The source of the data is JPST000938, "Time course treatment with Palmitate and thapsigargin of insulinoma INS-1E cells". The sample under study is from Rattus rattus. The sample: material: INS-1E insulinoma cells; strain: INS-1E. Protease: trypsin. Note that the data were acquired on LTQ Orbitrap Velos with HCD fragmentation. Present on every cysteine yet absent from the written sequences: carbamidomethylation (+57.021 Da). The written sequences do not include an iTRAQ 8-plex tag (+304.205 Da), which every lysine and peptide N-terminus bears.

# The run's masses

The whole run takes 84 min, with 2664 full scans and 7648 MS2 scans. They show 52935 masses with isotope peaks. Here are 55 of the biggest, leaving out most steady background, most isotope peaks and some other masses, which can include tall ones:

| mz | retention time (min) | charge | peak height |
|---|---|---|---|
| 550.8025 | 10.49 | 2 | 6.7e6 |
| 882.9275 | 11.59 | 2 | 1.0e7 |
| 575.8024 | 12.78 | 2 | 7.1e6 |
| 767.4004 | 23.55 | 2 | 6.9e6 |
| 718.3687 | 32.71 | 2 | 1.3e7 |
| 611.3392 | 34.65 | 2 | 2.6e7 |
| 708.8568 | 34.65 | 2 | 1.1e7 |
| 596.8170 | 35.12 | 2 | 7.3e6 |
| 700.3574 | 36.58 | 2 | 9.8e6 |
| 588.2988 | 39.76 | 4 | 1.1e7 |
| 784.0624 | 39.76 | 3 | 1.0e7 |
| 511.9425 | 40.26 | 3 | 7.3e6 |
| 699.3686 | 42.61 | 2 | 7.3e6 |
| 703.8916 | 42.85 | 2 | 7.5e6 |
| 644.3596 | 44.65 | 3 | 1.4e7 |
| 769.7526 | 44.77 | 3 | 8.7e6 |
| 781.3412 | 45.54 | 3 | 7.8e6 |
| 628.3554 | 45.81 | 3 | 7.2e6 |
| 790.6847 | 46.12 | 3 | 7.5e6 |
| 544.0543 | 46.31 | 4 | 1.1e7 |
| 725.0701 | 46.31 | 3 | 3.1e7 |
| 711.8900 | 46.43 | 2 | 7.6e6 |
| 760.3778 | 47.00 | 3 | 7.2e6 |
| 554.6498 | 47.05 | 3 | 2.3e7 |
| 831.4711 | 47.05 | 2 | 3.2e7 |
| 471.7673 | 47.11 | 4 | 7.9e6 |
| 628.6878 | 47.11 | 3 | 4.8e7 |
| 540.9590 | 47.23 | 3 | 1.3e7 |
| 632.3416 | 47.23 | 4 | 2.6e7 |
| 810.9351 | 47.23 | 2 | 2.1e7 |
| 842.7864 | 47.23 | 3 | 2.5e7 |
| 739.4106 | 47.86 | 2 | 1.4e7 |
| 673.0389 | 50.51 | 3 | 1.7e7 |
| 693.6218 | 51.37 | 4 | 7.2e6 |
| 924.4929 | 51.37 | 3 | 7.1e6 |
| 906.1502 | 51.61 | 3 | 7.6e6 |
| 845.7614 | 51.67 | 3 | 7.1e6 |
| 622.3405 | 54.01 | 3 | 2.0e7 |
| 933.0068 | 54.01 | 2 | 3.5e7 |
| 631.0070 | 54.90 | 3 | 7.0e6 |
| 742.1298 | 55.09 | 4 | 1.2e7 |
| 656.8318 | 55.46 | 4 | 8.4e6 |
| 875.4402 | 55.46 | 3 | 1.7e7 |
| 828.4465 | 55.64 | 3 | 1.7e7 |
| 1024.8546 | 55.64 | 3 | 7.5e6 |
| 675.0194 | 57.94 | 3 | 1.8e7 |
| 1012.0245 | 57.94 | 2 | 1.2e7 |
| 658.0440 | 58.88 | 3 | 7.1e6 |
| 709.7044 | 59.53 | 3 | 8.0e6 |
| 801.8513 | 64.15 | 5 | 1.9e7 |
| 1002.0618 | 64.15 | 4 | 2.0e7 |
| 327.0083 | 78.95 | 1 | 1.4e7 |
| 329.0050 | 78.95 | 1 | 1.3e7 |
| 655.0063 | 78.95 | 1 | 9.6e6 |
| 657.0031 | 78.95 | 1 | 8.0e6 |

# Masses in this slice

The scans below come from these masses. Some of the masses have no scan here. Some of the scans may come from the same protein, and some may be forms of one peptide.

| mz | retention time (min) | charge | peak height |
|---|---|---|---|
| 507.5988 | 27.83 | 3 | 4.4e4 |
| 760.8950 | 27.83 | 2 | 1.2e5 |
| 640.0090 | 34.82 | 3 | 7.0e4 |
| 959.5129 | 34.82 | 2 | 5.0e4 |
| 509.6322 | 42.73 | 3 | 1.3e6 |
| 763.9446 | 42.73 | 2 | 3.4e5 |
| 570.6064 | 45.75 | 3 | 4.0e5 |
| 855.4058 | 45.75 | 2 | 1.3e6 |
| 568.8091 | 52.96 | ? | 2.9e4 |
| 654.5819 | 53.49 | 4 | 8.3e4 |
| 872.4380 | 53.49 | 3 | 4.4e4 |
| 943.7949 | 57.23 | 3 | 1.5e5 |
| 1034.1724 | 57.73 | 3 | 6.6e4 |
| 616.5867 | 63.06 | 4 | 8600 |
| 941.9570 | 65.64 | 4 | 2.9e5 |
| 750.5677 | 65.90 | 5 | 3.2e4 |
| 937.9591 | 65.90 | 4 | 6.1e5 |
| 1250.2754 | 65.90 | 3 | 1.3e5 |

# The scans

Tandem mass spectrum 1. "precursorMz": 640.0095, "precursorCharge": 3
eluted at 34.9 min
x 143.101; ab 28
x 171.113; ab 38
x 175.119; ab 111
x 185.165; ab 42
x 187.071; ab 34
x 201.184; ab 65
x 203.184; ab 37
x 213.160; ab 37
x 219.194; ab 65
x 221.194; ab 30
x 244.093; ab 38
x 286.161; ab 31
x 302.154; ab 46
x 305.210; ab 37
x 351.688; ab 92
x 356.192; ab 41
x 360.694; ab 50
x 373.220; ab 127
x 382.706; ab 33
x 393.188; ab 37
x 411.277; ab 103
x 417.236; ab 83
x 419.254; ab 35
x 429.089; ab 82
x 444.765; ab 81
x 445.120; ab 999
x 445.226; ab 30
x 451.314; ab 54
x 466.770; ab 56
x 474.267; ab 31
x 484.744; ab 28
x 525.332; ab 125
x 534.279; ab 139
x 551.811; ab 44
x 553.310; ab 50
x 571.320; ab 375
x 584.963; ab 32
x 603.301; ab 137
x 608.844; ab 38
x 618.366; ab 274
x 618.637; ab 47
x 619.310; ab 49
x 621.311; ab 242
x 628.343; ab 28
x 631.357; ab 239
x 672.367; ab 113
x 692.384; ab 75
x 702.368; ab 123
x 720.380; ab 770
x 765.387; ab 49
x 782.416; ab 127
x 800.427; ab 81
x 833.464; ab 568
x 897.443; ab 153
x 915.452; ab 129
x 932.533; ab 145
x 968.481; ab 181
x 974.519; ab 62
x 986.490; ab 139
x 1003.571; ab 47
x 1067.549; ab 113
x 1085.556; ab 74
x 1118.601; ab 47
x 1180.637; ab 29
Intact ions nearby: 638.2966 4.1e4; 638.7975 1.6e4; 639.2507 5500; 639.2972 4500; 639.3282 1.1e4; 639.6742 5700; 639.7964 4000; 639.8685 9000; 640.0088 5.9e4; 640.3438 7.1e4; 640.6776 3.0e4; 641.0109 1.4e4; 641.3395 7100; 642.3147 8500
Assignments: y1 +R at 175.119, y3 +PT at 373.220, y4 +T at 474.267, y5 +P at 571.320, y5++ at 286.161, y6 +T at 672.367, y7 +Q at 800.427, y8 +D at 915.452, y9 +A at 986.490, y10 +V at 1085.556, b1 +N at 419.254, b2 +D at 534.279, b3 +S at 621.311, b4 +V at 720.380, b5 +I at 833.464, b6 +V at 932.533, b7 +A at 1003.571, b8 +D at 1118.601, y3-NH3 at 356.192, y5-H2O at 553.310, y7-H2O at 782.416, y8-H2O at 897.443, y9-H2O at 968.481, y9-H2O++ at 484.744, y10-H2O at 1067.549, y11-H2O at 1180.637, b3-H2O at 603.301, b4-H2O at 702.368, a4 at 692.384, VA internal at 171.113, VI-CO internal at 185.165, AD internal at 187.071, VI internal at 213.160, DQ internal at 244.093, cleaved tag at 305.210
Match: NDSVIVADQTPTPTR - 99%

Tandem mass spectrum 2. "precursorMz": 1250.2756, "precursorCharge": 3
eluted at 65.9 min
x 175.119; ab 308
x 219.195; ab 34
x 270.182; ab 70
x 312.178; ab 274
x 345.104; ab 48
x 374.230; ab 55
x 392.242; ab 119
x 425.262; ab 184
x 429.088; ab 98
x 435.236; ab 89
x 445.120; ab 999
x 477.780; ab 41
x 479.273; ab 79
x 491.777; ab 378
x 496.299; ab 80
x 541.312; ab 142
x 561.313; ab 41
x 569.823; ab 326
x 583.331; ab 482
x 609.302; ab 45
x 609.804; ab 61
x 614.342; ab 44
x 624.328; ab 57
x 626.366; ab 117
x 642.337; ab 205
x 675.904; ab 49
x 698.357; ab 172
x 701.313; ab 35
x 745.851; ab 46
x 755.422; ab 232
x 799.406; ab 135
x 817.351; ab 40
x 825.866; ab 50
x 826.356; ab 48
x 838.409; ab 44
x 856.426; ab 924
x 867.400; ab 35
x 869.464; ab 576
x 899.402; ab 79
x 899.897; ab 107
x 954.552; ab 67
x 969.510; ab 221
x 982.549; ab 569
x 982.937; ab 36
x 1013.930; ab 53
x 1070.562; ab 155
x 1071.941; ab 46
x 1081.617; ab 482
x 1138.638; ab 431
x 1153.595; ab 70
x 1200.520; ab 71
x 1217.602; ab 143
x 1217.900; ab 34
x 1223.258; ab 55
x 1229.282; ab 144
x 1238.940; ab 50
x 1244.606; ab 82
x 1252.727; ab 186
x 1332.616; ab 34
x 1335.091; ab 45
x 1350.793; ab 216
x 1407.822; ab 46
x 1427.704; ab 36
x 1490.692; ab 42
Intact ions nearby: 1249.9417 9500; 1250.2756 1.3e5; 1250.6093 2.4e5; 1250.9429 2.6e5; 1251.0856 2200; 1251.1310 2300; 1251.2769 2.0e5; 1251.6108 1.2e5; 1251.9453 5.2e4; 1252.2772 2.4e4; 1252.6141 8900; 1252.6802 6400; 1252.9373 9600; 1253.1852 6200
Assignments: y1 +R at 175.119, y2 +H at 312.178, y3 +L at 425.262, y4 +A at 496.299, y5 +S at 583.331, y6 +D at 698.357, y7 +T at 799.406, y8 +G at 856.426, y9 +I at 969.510, y10 +T at 1070.562, y11 +M[Oxidation] at 1217.602, y11++ at 609.302, y12 +D at 1332.616, y14 +GT at 1490.692, y14++ at 745.851, y15++ +C at 825.866, y16++ +F at 899.402, y18++ +ND at 1013.930, b1 +S at 392.242, b2 +S at 479.273, b3 +Y at 642.337, b4 +L at 755.422, b5 +N at 869.464, b6 +I at 982.549, b7 +V at 1081.617, b8 +G at 1138.638, b10 +LV at 1350.793, b11 +G at 1407.822, y8-H2O at 838.409, y11-CH4SO at 1153.595, y15-NH3++ at 817.351, y16-CH4SO++ at 867.400, b3-H2O at 624.328, a3 at 614.342, a6 at 954.552, prec-NH3+++ at 1244.606, IVG internal at 270.182, DND internal at 345.104, y11++ 13C at 609.804, y15++ 13C at 826.356, y16++ 13C at 899.897
Match: SSYLNIVGLVGSIDNDFCGTDM[Oxidation]TIGTDSALHR - 99%

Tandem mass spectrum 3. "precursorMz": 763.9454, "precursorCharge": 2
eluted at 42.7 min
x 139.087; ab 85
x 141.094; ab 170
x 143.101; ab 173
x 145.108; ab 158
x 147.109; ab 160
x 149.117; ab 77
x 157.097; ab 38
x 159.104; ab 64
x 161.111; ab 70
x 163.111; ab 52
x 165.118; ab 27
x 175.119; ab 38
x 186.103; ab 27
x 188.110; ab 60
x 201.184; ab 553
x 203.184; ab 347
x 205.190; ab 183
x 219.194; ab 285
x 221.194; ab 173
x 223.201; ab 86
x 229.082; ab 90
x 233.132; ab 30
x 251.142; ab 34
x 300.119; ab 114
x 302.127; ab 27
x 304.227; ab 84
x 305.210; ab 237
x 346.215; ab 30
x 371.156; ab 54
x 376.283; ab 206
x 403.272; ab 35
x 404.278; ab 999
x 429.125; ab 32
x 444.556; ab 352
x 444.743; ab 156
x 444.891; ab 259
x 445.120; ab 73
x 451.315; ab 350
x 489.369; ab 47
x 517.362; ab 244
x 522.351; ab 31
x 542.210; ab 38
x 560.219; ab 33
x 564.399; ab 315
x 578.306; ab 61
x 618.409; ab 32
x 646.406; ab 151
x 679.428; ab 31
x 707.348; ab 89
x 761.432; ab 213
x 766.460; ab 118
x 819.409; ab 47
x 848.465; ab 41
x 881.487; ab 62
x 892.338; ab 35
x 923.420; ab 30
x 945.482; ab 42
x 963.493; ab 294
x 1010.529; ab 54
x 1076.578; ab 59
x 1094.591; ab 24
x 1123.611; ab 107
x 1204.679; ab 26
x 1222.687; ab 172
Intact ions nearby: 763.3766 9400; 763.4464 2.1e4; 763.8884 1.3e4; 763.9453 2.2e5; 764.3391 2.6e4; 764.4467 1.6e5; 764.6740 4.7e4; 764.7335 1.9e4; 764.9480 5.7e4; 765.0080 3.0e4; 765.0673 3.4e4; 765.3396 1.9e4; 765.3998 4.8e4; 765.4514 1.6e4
Assignments: y1 +K at 451.315, y2 +L at 564.399, y3 +D at 679.428, y4 +S at 766.460, y5 +D at 881.487, y6 +E at 1010.529, y7 +L at 1123.611, b1 +V at 404.278, b2 +L at 517.362, b3 +E at 646.406, b4 +D at 761.432, b5 +S at 848.465, b6 +D at 963.493, b7 +L at 1076.578, b6-H2O at 945.482, a1 at 376.283, a2 at 489.369, a3 at 618.409, cleaved tag at 305.210
Match: VLEDSDLK - 99%

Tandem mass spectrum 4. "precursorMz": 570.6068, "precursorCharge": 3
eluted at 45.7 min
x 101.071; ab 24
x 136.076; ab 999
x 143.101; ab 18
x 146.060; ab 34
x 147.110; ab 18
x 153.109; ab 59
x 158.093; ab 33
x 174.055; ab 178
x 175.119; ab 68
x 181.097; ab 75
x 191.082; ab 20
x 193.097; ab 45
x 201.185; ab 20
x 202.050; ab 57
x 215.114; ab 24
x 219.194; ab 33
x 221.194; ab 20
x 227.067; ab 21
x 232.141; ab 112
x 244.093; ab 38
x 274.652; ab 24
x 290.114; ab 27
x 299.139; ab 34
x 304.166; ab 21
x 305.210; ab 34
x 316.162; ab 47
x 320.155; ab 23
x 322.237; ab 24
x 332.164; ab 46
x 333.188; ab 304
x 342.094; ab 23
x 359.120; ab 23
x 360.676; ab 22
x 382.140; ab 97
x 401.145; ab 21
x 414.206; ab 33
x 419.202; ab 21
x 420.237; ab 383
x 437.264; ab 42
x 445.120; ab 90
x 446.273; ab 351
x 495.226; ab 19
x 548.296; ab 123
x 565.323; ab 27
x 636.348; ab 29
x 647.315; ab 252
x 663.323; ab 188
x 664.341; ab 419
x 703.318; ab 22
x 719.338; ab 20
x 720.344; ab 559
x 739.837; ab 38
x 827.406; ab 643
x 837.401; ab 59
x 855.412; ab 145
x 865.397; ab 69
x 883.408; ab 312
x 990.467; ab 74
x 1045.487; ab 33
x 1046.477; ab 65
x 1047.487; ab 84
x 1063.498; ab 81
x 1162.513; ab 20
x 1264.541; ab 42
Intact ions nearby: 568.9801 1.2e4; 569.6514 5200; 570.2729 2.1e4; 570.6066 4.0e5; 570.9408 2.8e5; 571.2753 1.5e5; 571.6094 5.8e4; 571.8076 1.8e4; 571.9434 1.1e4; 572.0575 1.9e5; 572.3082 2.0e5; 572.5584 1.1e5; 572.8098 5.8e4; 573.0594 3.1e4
Assignments: y1 +R at 175.119, y2 +G at 232.141, y3 +T at 333.188, y4 +I at 446.273, y5 +W[Dioxidation] at 664.341, y6 +Y at 827.406, y6++ at 414.206, y7 +Y at 990.467, y8 +G at 1047.487, y9 +D at 1162.513, b1 +D at 420.237, b2 +Q at 548.296, b3 +D at 663.323, b4 +G at 720.344, b5 +Y at 883.408, b6 +Y at 1046.477, b7 +W[Dioxidation] at 1264.541, y1-NH3 at 158.093, y2-NH3 at 215.114, y3-NH3 at 316.162, y5-NH3 at 647.315, b4-NH3 at 703.318, b5-H2O at 865.397, prec++ at 855.412, QD internal at 244.093, W[Dioxidation]I-CO internal at 304.166, W[Dioxidation]I internal at 332.164, YW[Dioxidation] internal at 382.140, YW[Dioxidation]I internal at 495.226, imm. Q at 101.071, imm. Y at 136.076, cleaved tag at 305.210
Match: DQDGYYW[Dioxidation]ITGR - 90%

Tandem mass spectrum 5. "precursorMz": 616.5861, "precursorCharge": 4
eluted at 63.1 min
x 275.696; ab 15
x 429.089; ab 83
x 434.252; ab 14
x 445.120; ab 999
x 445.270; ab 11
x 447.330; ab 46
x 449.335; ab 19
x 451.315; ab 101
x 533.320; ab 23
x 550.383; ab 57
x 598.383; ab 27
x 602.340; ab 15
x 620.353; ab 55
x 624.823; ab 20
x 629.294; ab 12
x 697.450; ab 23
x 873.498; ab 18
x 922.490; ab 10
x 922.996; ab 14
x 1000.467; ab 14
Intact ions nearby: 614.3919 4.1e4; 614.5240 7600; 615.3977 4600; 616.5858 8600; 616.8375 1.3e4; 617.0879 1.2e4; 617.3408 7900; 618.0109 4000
Assignments: y1 +K at 451.315, y2 +V at 550.383, y2++ at 275.696, y3 +F at 697.450, y13++ at 922.490, b1 +E at 434.252, b2 +V at 533.320, b3 +S at 620.353, b6 +PGV at 873.498, b3-H2O at 602.340, PGVM[Oxidation]LD internal at 629.294, y13++ 13C at 922.996
Match: EVSPGVM[Oxidation]LDIEEFFVK - 90%

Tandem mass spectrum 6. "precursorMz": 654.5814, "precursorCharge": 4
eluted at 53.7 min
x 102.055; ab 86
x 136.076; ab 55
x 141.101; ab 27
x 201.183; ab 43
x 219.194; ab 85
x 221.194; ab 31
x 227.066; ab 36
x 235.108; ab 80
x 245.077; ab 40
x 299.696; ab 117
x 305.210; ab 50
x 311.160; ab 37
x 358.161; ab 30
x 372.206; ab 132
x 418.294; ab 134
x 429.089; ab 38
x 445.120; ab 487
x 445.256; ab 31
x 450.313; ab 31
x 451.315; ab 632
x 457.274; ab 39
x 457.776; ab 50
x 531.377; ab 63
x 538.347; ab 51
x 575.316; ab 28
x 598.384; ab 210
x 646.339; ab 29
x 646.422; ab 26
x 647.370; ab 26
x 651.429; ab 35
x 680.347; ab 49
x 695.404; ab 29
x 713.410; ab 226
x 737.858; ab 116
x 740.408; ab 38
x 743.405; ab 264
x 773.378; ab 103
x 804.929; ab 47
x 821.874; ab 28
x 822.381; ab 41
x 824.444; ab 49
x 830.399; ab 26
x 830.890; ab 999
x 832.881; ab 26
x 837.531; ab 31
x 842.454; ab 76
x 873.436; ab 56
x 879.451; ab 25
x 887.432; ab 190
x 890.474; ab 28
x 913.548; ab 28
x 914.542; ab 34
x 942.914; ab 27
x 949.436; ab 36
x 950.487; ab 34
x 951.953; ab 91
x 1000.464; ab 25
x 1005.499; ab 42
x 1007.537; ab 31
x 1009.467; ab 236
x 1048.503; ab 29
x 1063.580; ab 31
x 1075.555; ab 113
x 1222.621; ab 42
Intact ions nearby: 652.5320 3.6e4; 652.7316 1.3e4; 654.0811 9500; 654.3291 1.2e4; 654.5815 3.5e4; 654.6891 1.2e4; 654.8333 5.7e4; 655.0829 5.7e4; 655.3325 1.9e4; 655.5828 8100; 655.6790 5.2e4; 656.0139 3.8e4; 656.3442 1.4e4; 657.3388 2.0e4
Assignments: y1 +K at 451.315, y2 +F at 598.384, y2++ at 299.696, y3 +D at 713.410, y4 +E at 842.454, b1 +I at 418.294, b5 at 1007.537, b8++ +SHQ at 680.347, b9++ +D at 737.858, b10++ +A at 773.378, b11++ +D at 830.890, b12++ +I at 887.432, b13++ +E at 951.953, b14++ +D at 1009.467, y3-H2O at 695.404, y4-H2O at 824.444, b11-H2O++ at 821.874, b11-NH3++ at 822.381, b14-H2O++ at 1000.464, ED-H2O internal at 227.066, ED internal at 245.077, DIE internal at 358.161, imm. E at 102.055, cleaved tag at 305.210
Match: IEW[Dioxidation]LESHQDADIEDFK - 85%; or another sequence or form - 15%

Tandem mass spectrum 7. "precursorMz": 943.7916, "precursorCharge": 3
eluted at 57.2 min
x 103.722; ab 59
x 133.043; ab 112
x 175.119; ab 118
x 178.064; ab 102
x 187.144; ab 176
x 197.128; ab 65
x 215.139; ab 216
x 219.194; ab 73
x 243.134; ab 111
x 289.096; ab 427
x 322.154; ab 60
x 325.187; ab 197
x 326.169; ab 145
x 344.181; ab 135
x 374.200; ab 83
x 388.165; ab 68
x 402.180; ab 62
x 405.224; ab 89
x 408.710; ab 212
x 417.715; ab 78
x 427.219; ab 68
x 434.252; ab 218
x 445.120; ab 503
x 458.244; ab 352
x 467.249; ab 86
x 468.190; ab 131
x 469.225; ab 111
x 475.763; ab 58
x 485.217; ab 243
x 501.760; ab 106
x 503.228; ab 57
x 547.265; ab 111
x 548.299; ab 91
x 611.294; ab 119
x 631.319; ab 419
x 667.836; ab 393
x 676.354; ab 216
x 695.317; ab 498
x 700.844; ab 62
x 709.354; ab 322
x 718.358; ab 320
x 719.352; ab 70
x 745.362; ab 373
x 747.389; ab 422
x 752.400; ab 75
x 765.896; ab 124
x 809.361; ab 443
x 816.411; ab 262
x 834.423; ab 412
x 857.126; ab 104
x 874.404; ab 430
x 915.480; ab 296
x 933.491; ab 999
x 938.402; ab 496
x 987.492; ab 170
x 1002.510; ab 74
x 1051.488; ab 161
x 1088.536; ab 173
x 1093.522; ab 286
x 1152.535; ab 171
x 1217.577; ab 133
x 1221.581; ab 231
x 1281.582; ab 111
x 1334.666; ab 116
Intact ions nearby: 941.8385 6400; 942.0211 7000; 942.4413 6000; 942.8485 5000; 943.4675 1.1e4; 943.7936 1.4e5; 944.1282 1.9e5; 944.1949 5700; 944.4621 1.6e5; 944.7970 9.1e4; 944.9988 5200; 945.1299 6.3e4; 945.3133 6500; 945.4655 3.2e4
Assignments: y1 +R at 175.119, y2 +M[Oxidation] at 322.154, y3 +F at 469.225, y5 +PE at 695.317, y6 +N at 809.361, y7 +E at 938.402, y8 +L at 1051.488, y9 +T at 1152.535, y10 +E at 1281.582, b1 +E at 434.252, b2 +N at 548.299, b3 +Q at 676.354, b4 +A at 747.389, b5 +S at 834.423, b6 +V at 933.491, b7 +C at 1093.522, b8 +Q at 1221.581, b9 +L at 1334.666, y3-CH4SO at 405.224, y5-CH4SO at 631.319, y6-CH4SO at 745.362, y7-CH4SO at 874.404, y8-CH4SO at 987.492, y9-CH4SO at 1088.536, y10-CH4SO at 1217.577, b5-H2O at 816.411, b6-H2O at 915.480, LT-CO internal at 187.144, LT-H2O internal at 197.128, LT internal at 215.139, LE internal at 243.134, CQ internal at 289.096, TLE-H2O internal at 326.169, TLE internal at 344.181, VCQ internal at 388.165, CQL internal at 402.180, CQLT internal at 503.228, imm. C(cam) at 133.043
Match: ENQASVCQLTLETLENPEFM[Oxidation]R - 99%

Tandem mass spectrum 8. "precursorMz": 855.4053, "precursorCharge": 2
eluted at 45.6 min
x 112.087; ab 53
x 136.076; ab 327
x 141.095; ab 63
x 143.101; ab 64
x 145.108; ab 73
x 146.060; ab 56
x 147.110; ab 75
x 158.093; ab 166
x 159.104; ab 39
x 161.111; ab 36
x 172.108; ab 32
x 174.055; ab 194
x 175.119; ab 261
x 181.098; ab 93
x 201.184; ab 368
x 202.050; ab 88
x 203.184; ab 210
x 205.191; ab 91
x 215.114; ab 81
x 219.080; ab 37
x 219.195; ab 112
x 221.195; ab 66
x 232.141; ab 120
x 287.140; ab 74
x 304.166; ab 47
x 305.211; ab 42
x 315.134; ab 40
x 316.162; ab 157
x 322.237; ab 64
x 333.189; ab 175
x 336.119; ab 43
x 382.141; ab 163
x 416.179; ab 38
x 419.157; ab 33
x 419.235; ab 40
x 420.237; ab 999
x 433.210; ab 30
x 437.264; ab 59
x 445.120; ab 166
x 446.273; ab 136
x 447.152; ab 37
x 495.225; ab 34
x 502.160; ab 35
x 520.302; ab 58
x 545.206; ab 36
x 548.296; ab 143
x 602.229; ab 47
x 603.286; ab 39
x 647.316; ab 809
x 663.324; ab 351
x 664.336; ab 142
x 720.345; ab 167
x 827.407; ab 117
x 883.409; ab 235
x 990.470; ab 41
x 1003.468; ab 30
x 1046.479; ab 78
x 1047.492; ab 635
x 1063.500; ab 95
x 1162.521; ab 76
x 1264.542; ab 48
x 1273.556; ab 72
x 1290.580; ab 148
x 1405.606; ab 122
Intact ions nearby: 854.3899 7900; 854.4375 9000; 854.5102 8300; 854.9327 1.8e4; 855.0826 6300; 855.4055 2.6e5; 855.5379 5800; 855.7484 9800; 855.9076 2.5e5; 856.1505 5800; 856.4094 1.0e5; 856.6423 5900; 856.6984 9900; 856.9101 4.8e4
The same neutral mass as scan 4, in a different charge state and at about the same time. Recurring here: that scan's y2, y3, y4, y5, y6, y7, y8 and y9.
Assignments: y1 +R at 175.119, y2 +G at 232.141, y3 +T at 333.189, y4 +I at 446.273, y5 +W[Dioxidation] at 664.336, y6 +Y at 827.407, y7 +Y at 990.470, y8 +G at 1047.492, y9 +D at 1162.521, y10 +Q at 1290.580, b1 +D at 420.237, b2 +Q at 548.296, b3 +D at 663.324, b4 +G at 720.345, b5 +Y at 883.409, b6 +Y at 1046.479, b7 +W[Dioxidation] at 1264.542, y1-NH3 at 158.093, y2-NH3 at 215.114, y3-NH3 at 316.162, y5-NH3 at 647.316, y10-NH3 at 1273.556, a2 at 520.302, DGY internal at 336.119, YW[Dioxidation] internal at 382.141, W[Dioxidation]IT internal at 433.210, YW[Dioxidation]I internal at 495.225, YYW[Dioxidation] internal at 545.206, GYYW[Dioxidation] internal at 602.229, imm. R-NH3 at 112.087, imm. Y at 136.076, cleaved tag at 305.211
Match: DQDGYYW[Dioxidation]ITGR - 90%

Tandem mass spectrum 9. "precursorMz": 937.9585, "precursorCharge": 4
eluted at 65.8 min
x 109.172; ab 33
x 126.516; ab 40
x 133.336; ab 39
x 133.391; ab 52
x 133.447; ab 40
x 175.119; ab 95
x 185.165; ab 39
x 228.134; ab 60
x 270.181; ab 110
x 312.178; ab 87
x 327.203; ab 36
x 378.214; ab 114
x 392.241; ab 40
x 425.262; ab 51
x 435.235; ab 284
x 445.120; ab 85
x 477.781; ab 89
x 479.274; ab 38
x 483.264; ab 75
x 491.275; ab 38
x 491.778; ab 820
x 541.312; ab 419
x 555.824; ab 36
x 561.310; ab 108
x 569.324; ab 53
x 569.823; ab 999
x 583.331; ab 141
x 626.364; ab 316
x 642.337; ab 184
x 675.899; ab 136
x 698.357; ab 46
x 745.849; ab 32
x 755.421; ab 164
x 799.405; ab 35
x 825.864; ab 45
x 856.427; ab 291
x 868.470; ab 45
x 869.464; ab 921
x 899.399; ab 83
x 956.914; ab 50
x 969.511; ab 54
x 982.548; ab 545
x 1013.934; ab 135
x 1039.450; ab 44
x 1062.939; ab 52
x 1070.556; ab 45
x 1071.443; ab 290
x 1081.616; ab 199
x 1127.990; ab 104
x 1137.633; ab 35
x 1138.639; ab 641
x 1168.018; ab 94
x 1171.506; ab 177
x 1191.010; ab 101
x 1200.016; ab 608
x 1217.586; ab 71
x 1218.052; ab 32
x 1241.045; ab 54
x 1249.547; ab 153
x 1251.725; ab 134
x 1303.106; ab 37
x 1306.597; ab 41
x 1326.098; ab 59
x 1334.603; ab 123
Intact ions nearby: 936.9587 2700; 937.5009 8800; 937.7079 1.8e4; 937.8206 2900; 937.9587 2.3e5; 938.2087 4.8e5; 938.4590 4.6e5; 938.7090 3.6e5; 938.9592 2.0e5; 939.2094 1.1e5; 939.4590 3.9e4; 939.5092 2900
The same neutral mass as scan 2, at another charge and at about the same time. Recurring here: scan 2's y8, y9, y10, y11, y14++, y15++, y16++ and y18++.
Assignments: y1 +R at 175.119, y2 +H at 312.178, y3 +L at 425.262, y5 +SA at 583.331, y6 +D at 698.357, y7 +T at 799.405, y8 +G at 856.427, y9 +I at 969.511, y10 +T at 1070.556, y11 +M[Oxidation] at 1217.586, y14++ +GTD at 745.849, y15++ +C at 825.864, y16++ +F at 899.399, y17++ +D at 956.914, y18++ +N at 1013.934, y19++ +D at 1071.443, y20++ +I at 1127.990, y21++ +S at 1171.506, y22++ +G at 1200.016, y23++ +V at 1249.547, y25++ +GL at 1334.603, b1 +S at 392.241, b2 +S at 479.274, b3 +Y at 642.337, b4 +L at 755.421, b5 +N at 869.464, b6 +I at 982.548, b7 +V at 1081.616, b8 +G at 1138.639, b9 +L at 1251.725, y19-CH4SO++ at 1039.450, y19-NH3++ at 1062.939, y22-CH4SO++ at 1168.018, y22-H2O++ at 1191.010, y23-NH3++ at 1241.045, y25-NH3++ at 1326.098, LN internal at 228.134, IVG internal at 270.181, NIV internal at 327.203
Match: SSYLNIVGLVGSIDNDFCGTDM[Oxidation]TIGTDSALHR - 99%

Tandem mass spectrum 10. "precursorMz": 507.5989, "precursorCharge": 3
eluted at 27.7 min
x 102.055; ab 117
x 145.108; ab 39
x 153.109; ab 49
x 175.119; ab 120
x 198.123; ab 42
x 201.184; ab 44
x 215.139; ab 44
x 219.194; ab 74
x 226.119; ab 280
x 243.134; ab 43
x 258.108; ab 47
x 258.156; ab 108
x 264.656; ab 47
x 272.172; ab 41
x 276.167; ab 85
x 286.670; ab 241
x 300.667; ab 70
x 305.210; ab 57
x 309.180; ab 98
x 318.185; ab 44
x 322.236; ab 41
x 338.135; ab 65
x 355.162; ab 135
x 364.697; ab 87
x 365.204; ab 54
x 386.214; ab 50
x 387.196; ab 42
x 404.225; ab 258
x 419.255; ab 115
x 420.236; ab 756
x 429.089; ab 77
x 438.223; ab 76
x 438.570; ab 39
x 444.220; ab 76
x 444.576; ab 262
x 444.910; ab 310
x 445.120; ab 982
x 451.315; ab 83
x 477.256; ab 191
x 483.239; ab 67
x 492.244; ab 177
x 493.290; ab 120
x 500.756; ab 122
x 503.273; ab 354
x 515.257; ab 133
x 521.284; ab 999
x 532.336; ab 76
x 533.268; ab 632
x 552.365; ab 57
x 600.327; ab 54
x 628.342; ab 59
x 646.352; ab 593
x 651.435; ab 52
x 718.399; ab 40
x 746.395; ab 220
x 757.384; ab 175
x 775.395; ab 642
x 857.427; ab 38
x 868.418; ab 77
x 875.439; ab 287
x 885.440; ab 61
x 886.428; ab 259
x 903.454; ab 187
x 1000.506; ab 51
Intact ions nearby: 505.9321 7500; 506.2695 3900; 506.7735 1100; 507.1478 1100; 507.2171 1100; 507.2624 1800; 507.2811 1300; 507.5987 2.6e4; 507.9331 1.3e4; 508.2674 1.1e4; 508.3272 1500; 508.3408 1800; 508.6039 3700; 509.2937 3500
Assignments: y1 +R at 175.119, y2 +T at 276.167, y3 +Q at 404.225, y4 +E at 533.268, y5 +L at 646.352, y6 +E at 775.395, y7 +Q at 903.454, y8 +P at 1000.506, y8++ at 500.756, b1 +D at 420.236, b2 +T at 521.284, b4 +PQ at 746.395, b5 +E at 875.439, y2-H2O at 258.156, y3-H2O at 386.214, y3-NH3 at 387.196, y4-H2O at 515.257, y5-H2O at 628.342, y6-H2O at 757.384, y7-H2O at 885.440, y7-NH3 at 886.428, y8-NH3++ at 492.244, b2-H2O at 503.273, b3-H2O at 600.327, b5-H2O at 857.427, a2 at 493.290, a4 at 718.399, PQ-CO internal at 198.123, EL-CO internal at 215.139, PQ internal at 226.119, EL internal at 243.134, QE internal at 258.108, PQE internal at 355.162, imm. E at 102.055, cleaved tag at 305.210
Match: DTPQELEQTR - 99%

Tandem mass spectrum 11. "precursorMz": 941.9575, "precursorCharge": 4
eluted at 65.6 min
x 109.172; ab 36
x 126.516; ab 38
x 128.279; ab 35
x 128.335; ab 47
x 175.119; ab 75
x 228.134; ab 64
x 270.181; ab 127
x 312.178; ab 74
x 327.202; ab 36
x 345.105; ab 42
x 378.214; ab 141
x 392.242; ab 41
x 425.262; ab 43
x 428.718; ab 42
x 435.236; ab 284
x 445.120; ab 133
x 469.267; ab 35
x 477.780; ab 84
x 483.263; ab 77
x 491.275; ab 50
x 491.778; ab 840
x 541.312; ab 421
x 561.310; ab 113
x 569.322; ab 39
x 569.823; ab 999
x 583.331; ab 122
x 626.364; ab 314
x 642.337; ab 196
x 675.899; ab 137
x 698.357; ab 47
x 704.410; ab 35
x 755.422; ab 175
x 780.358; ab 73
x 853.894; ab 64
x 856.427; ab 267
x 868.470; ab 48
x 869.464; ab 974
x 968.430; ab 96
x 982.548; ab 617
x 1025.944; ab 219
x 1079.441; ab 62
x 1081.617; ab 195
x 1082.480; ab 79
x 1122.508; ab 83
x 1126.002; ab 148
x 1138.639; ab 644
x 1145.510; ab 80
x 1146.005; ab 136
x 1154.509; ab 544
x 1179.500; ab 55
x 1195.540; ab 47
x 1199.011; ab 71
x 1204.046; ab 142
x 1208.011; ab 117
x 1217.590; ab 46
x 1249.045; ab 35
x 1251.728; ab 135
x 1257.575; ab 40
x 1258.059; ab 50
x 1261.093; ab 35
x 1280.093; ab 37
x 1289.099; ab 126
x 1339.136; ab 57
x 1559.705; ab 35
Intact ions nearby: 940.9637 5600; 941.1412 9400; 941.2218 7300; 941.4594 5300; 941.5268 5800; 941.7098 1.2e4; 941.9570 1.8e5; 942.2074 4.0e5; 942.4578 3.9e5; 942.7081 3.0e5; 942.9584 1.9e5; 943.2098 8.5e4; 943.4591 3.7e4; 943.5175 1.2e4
Assignments: no assignments
Match: none found

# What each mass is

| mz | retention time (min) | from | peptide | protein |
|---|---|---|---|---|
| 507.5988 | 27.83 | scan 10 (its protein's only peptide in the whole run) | DTPQELEQTR | Cul2 (rests on one peptide) |
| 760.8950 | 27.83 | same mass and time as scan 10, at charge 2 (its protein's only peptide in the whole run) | DTPQELEQTR | Cul2 (rests on one peptide) |
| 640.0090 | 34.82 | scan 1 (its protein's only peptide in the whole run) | NDSVIVADQTPTPTR | Atf2 (rests on one peptide) |
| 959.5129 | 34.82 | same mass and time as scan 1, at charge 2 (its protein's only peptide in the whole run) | NDSVIVADQTPTPTR | Atf2 (rests on one peptide) |
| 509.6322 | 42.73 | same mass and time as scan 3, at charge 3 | VLEDSDLK | Hspa5 |
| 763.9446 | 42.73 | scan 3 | VLEDSDLK | Hspa5 |
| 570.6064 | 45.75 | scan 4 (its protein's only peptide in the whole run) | DQDGYYW[Dioxidation]ITGR | Acss2 (rests on one peptide) |
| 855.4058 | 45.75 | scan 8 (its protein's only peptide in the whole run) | DQDGYYW[Dioxidation]ITGR | Acss2 (rests on one peptide) |
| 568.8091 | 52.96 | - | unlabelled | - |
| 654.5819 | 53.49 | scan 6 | IEW[Dioxidation]LESHQDADIEDFK | Hspa5 |
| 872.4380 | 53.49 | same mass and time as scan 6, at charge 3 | IEW[Dioxidation]LESHQDADIEDFK | Hspa5 |
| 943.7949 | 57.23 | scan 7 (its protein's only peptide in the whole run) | ENQASVCQLTLETLENPEFM[Oxidation]R | Ankle2 (rests on one peptide) |
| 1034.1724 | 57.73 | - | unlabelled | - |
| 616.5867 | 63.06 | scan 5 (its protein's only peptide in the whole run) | EVSPGVM[Oxidation]LDIEEFFVK | Chd9 (rests on one peptide) |
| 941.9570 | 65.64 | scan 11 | unlabelled | - |
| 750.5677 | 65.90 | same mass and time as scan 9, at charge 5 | SSYLNIVGLVGSIDNDFCGTDM[Oxidation]TIGTDSALHR | Pfkm |
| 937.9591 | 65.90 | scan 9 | SSYLNIVGLVGSIDNDFCGTDM[Oxidation]TIGTDSALHR | Pfkm |
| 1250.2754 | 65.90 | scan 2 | SSYLNIVGLVGSIDNDFCGTDM[Oxidation]TIGTDSALHR | Pfkm |

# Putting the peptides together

- Scans 3 and 6: 2 peptides of Endoplasmic reticulum chaperone BiP (Hspa5, P06761, Rattus norvegicus). These scans cover residues 345-352 and 602-617 of its 654 residues.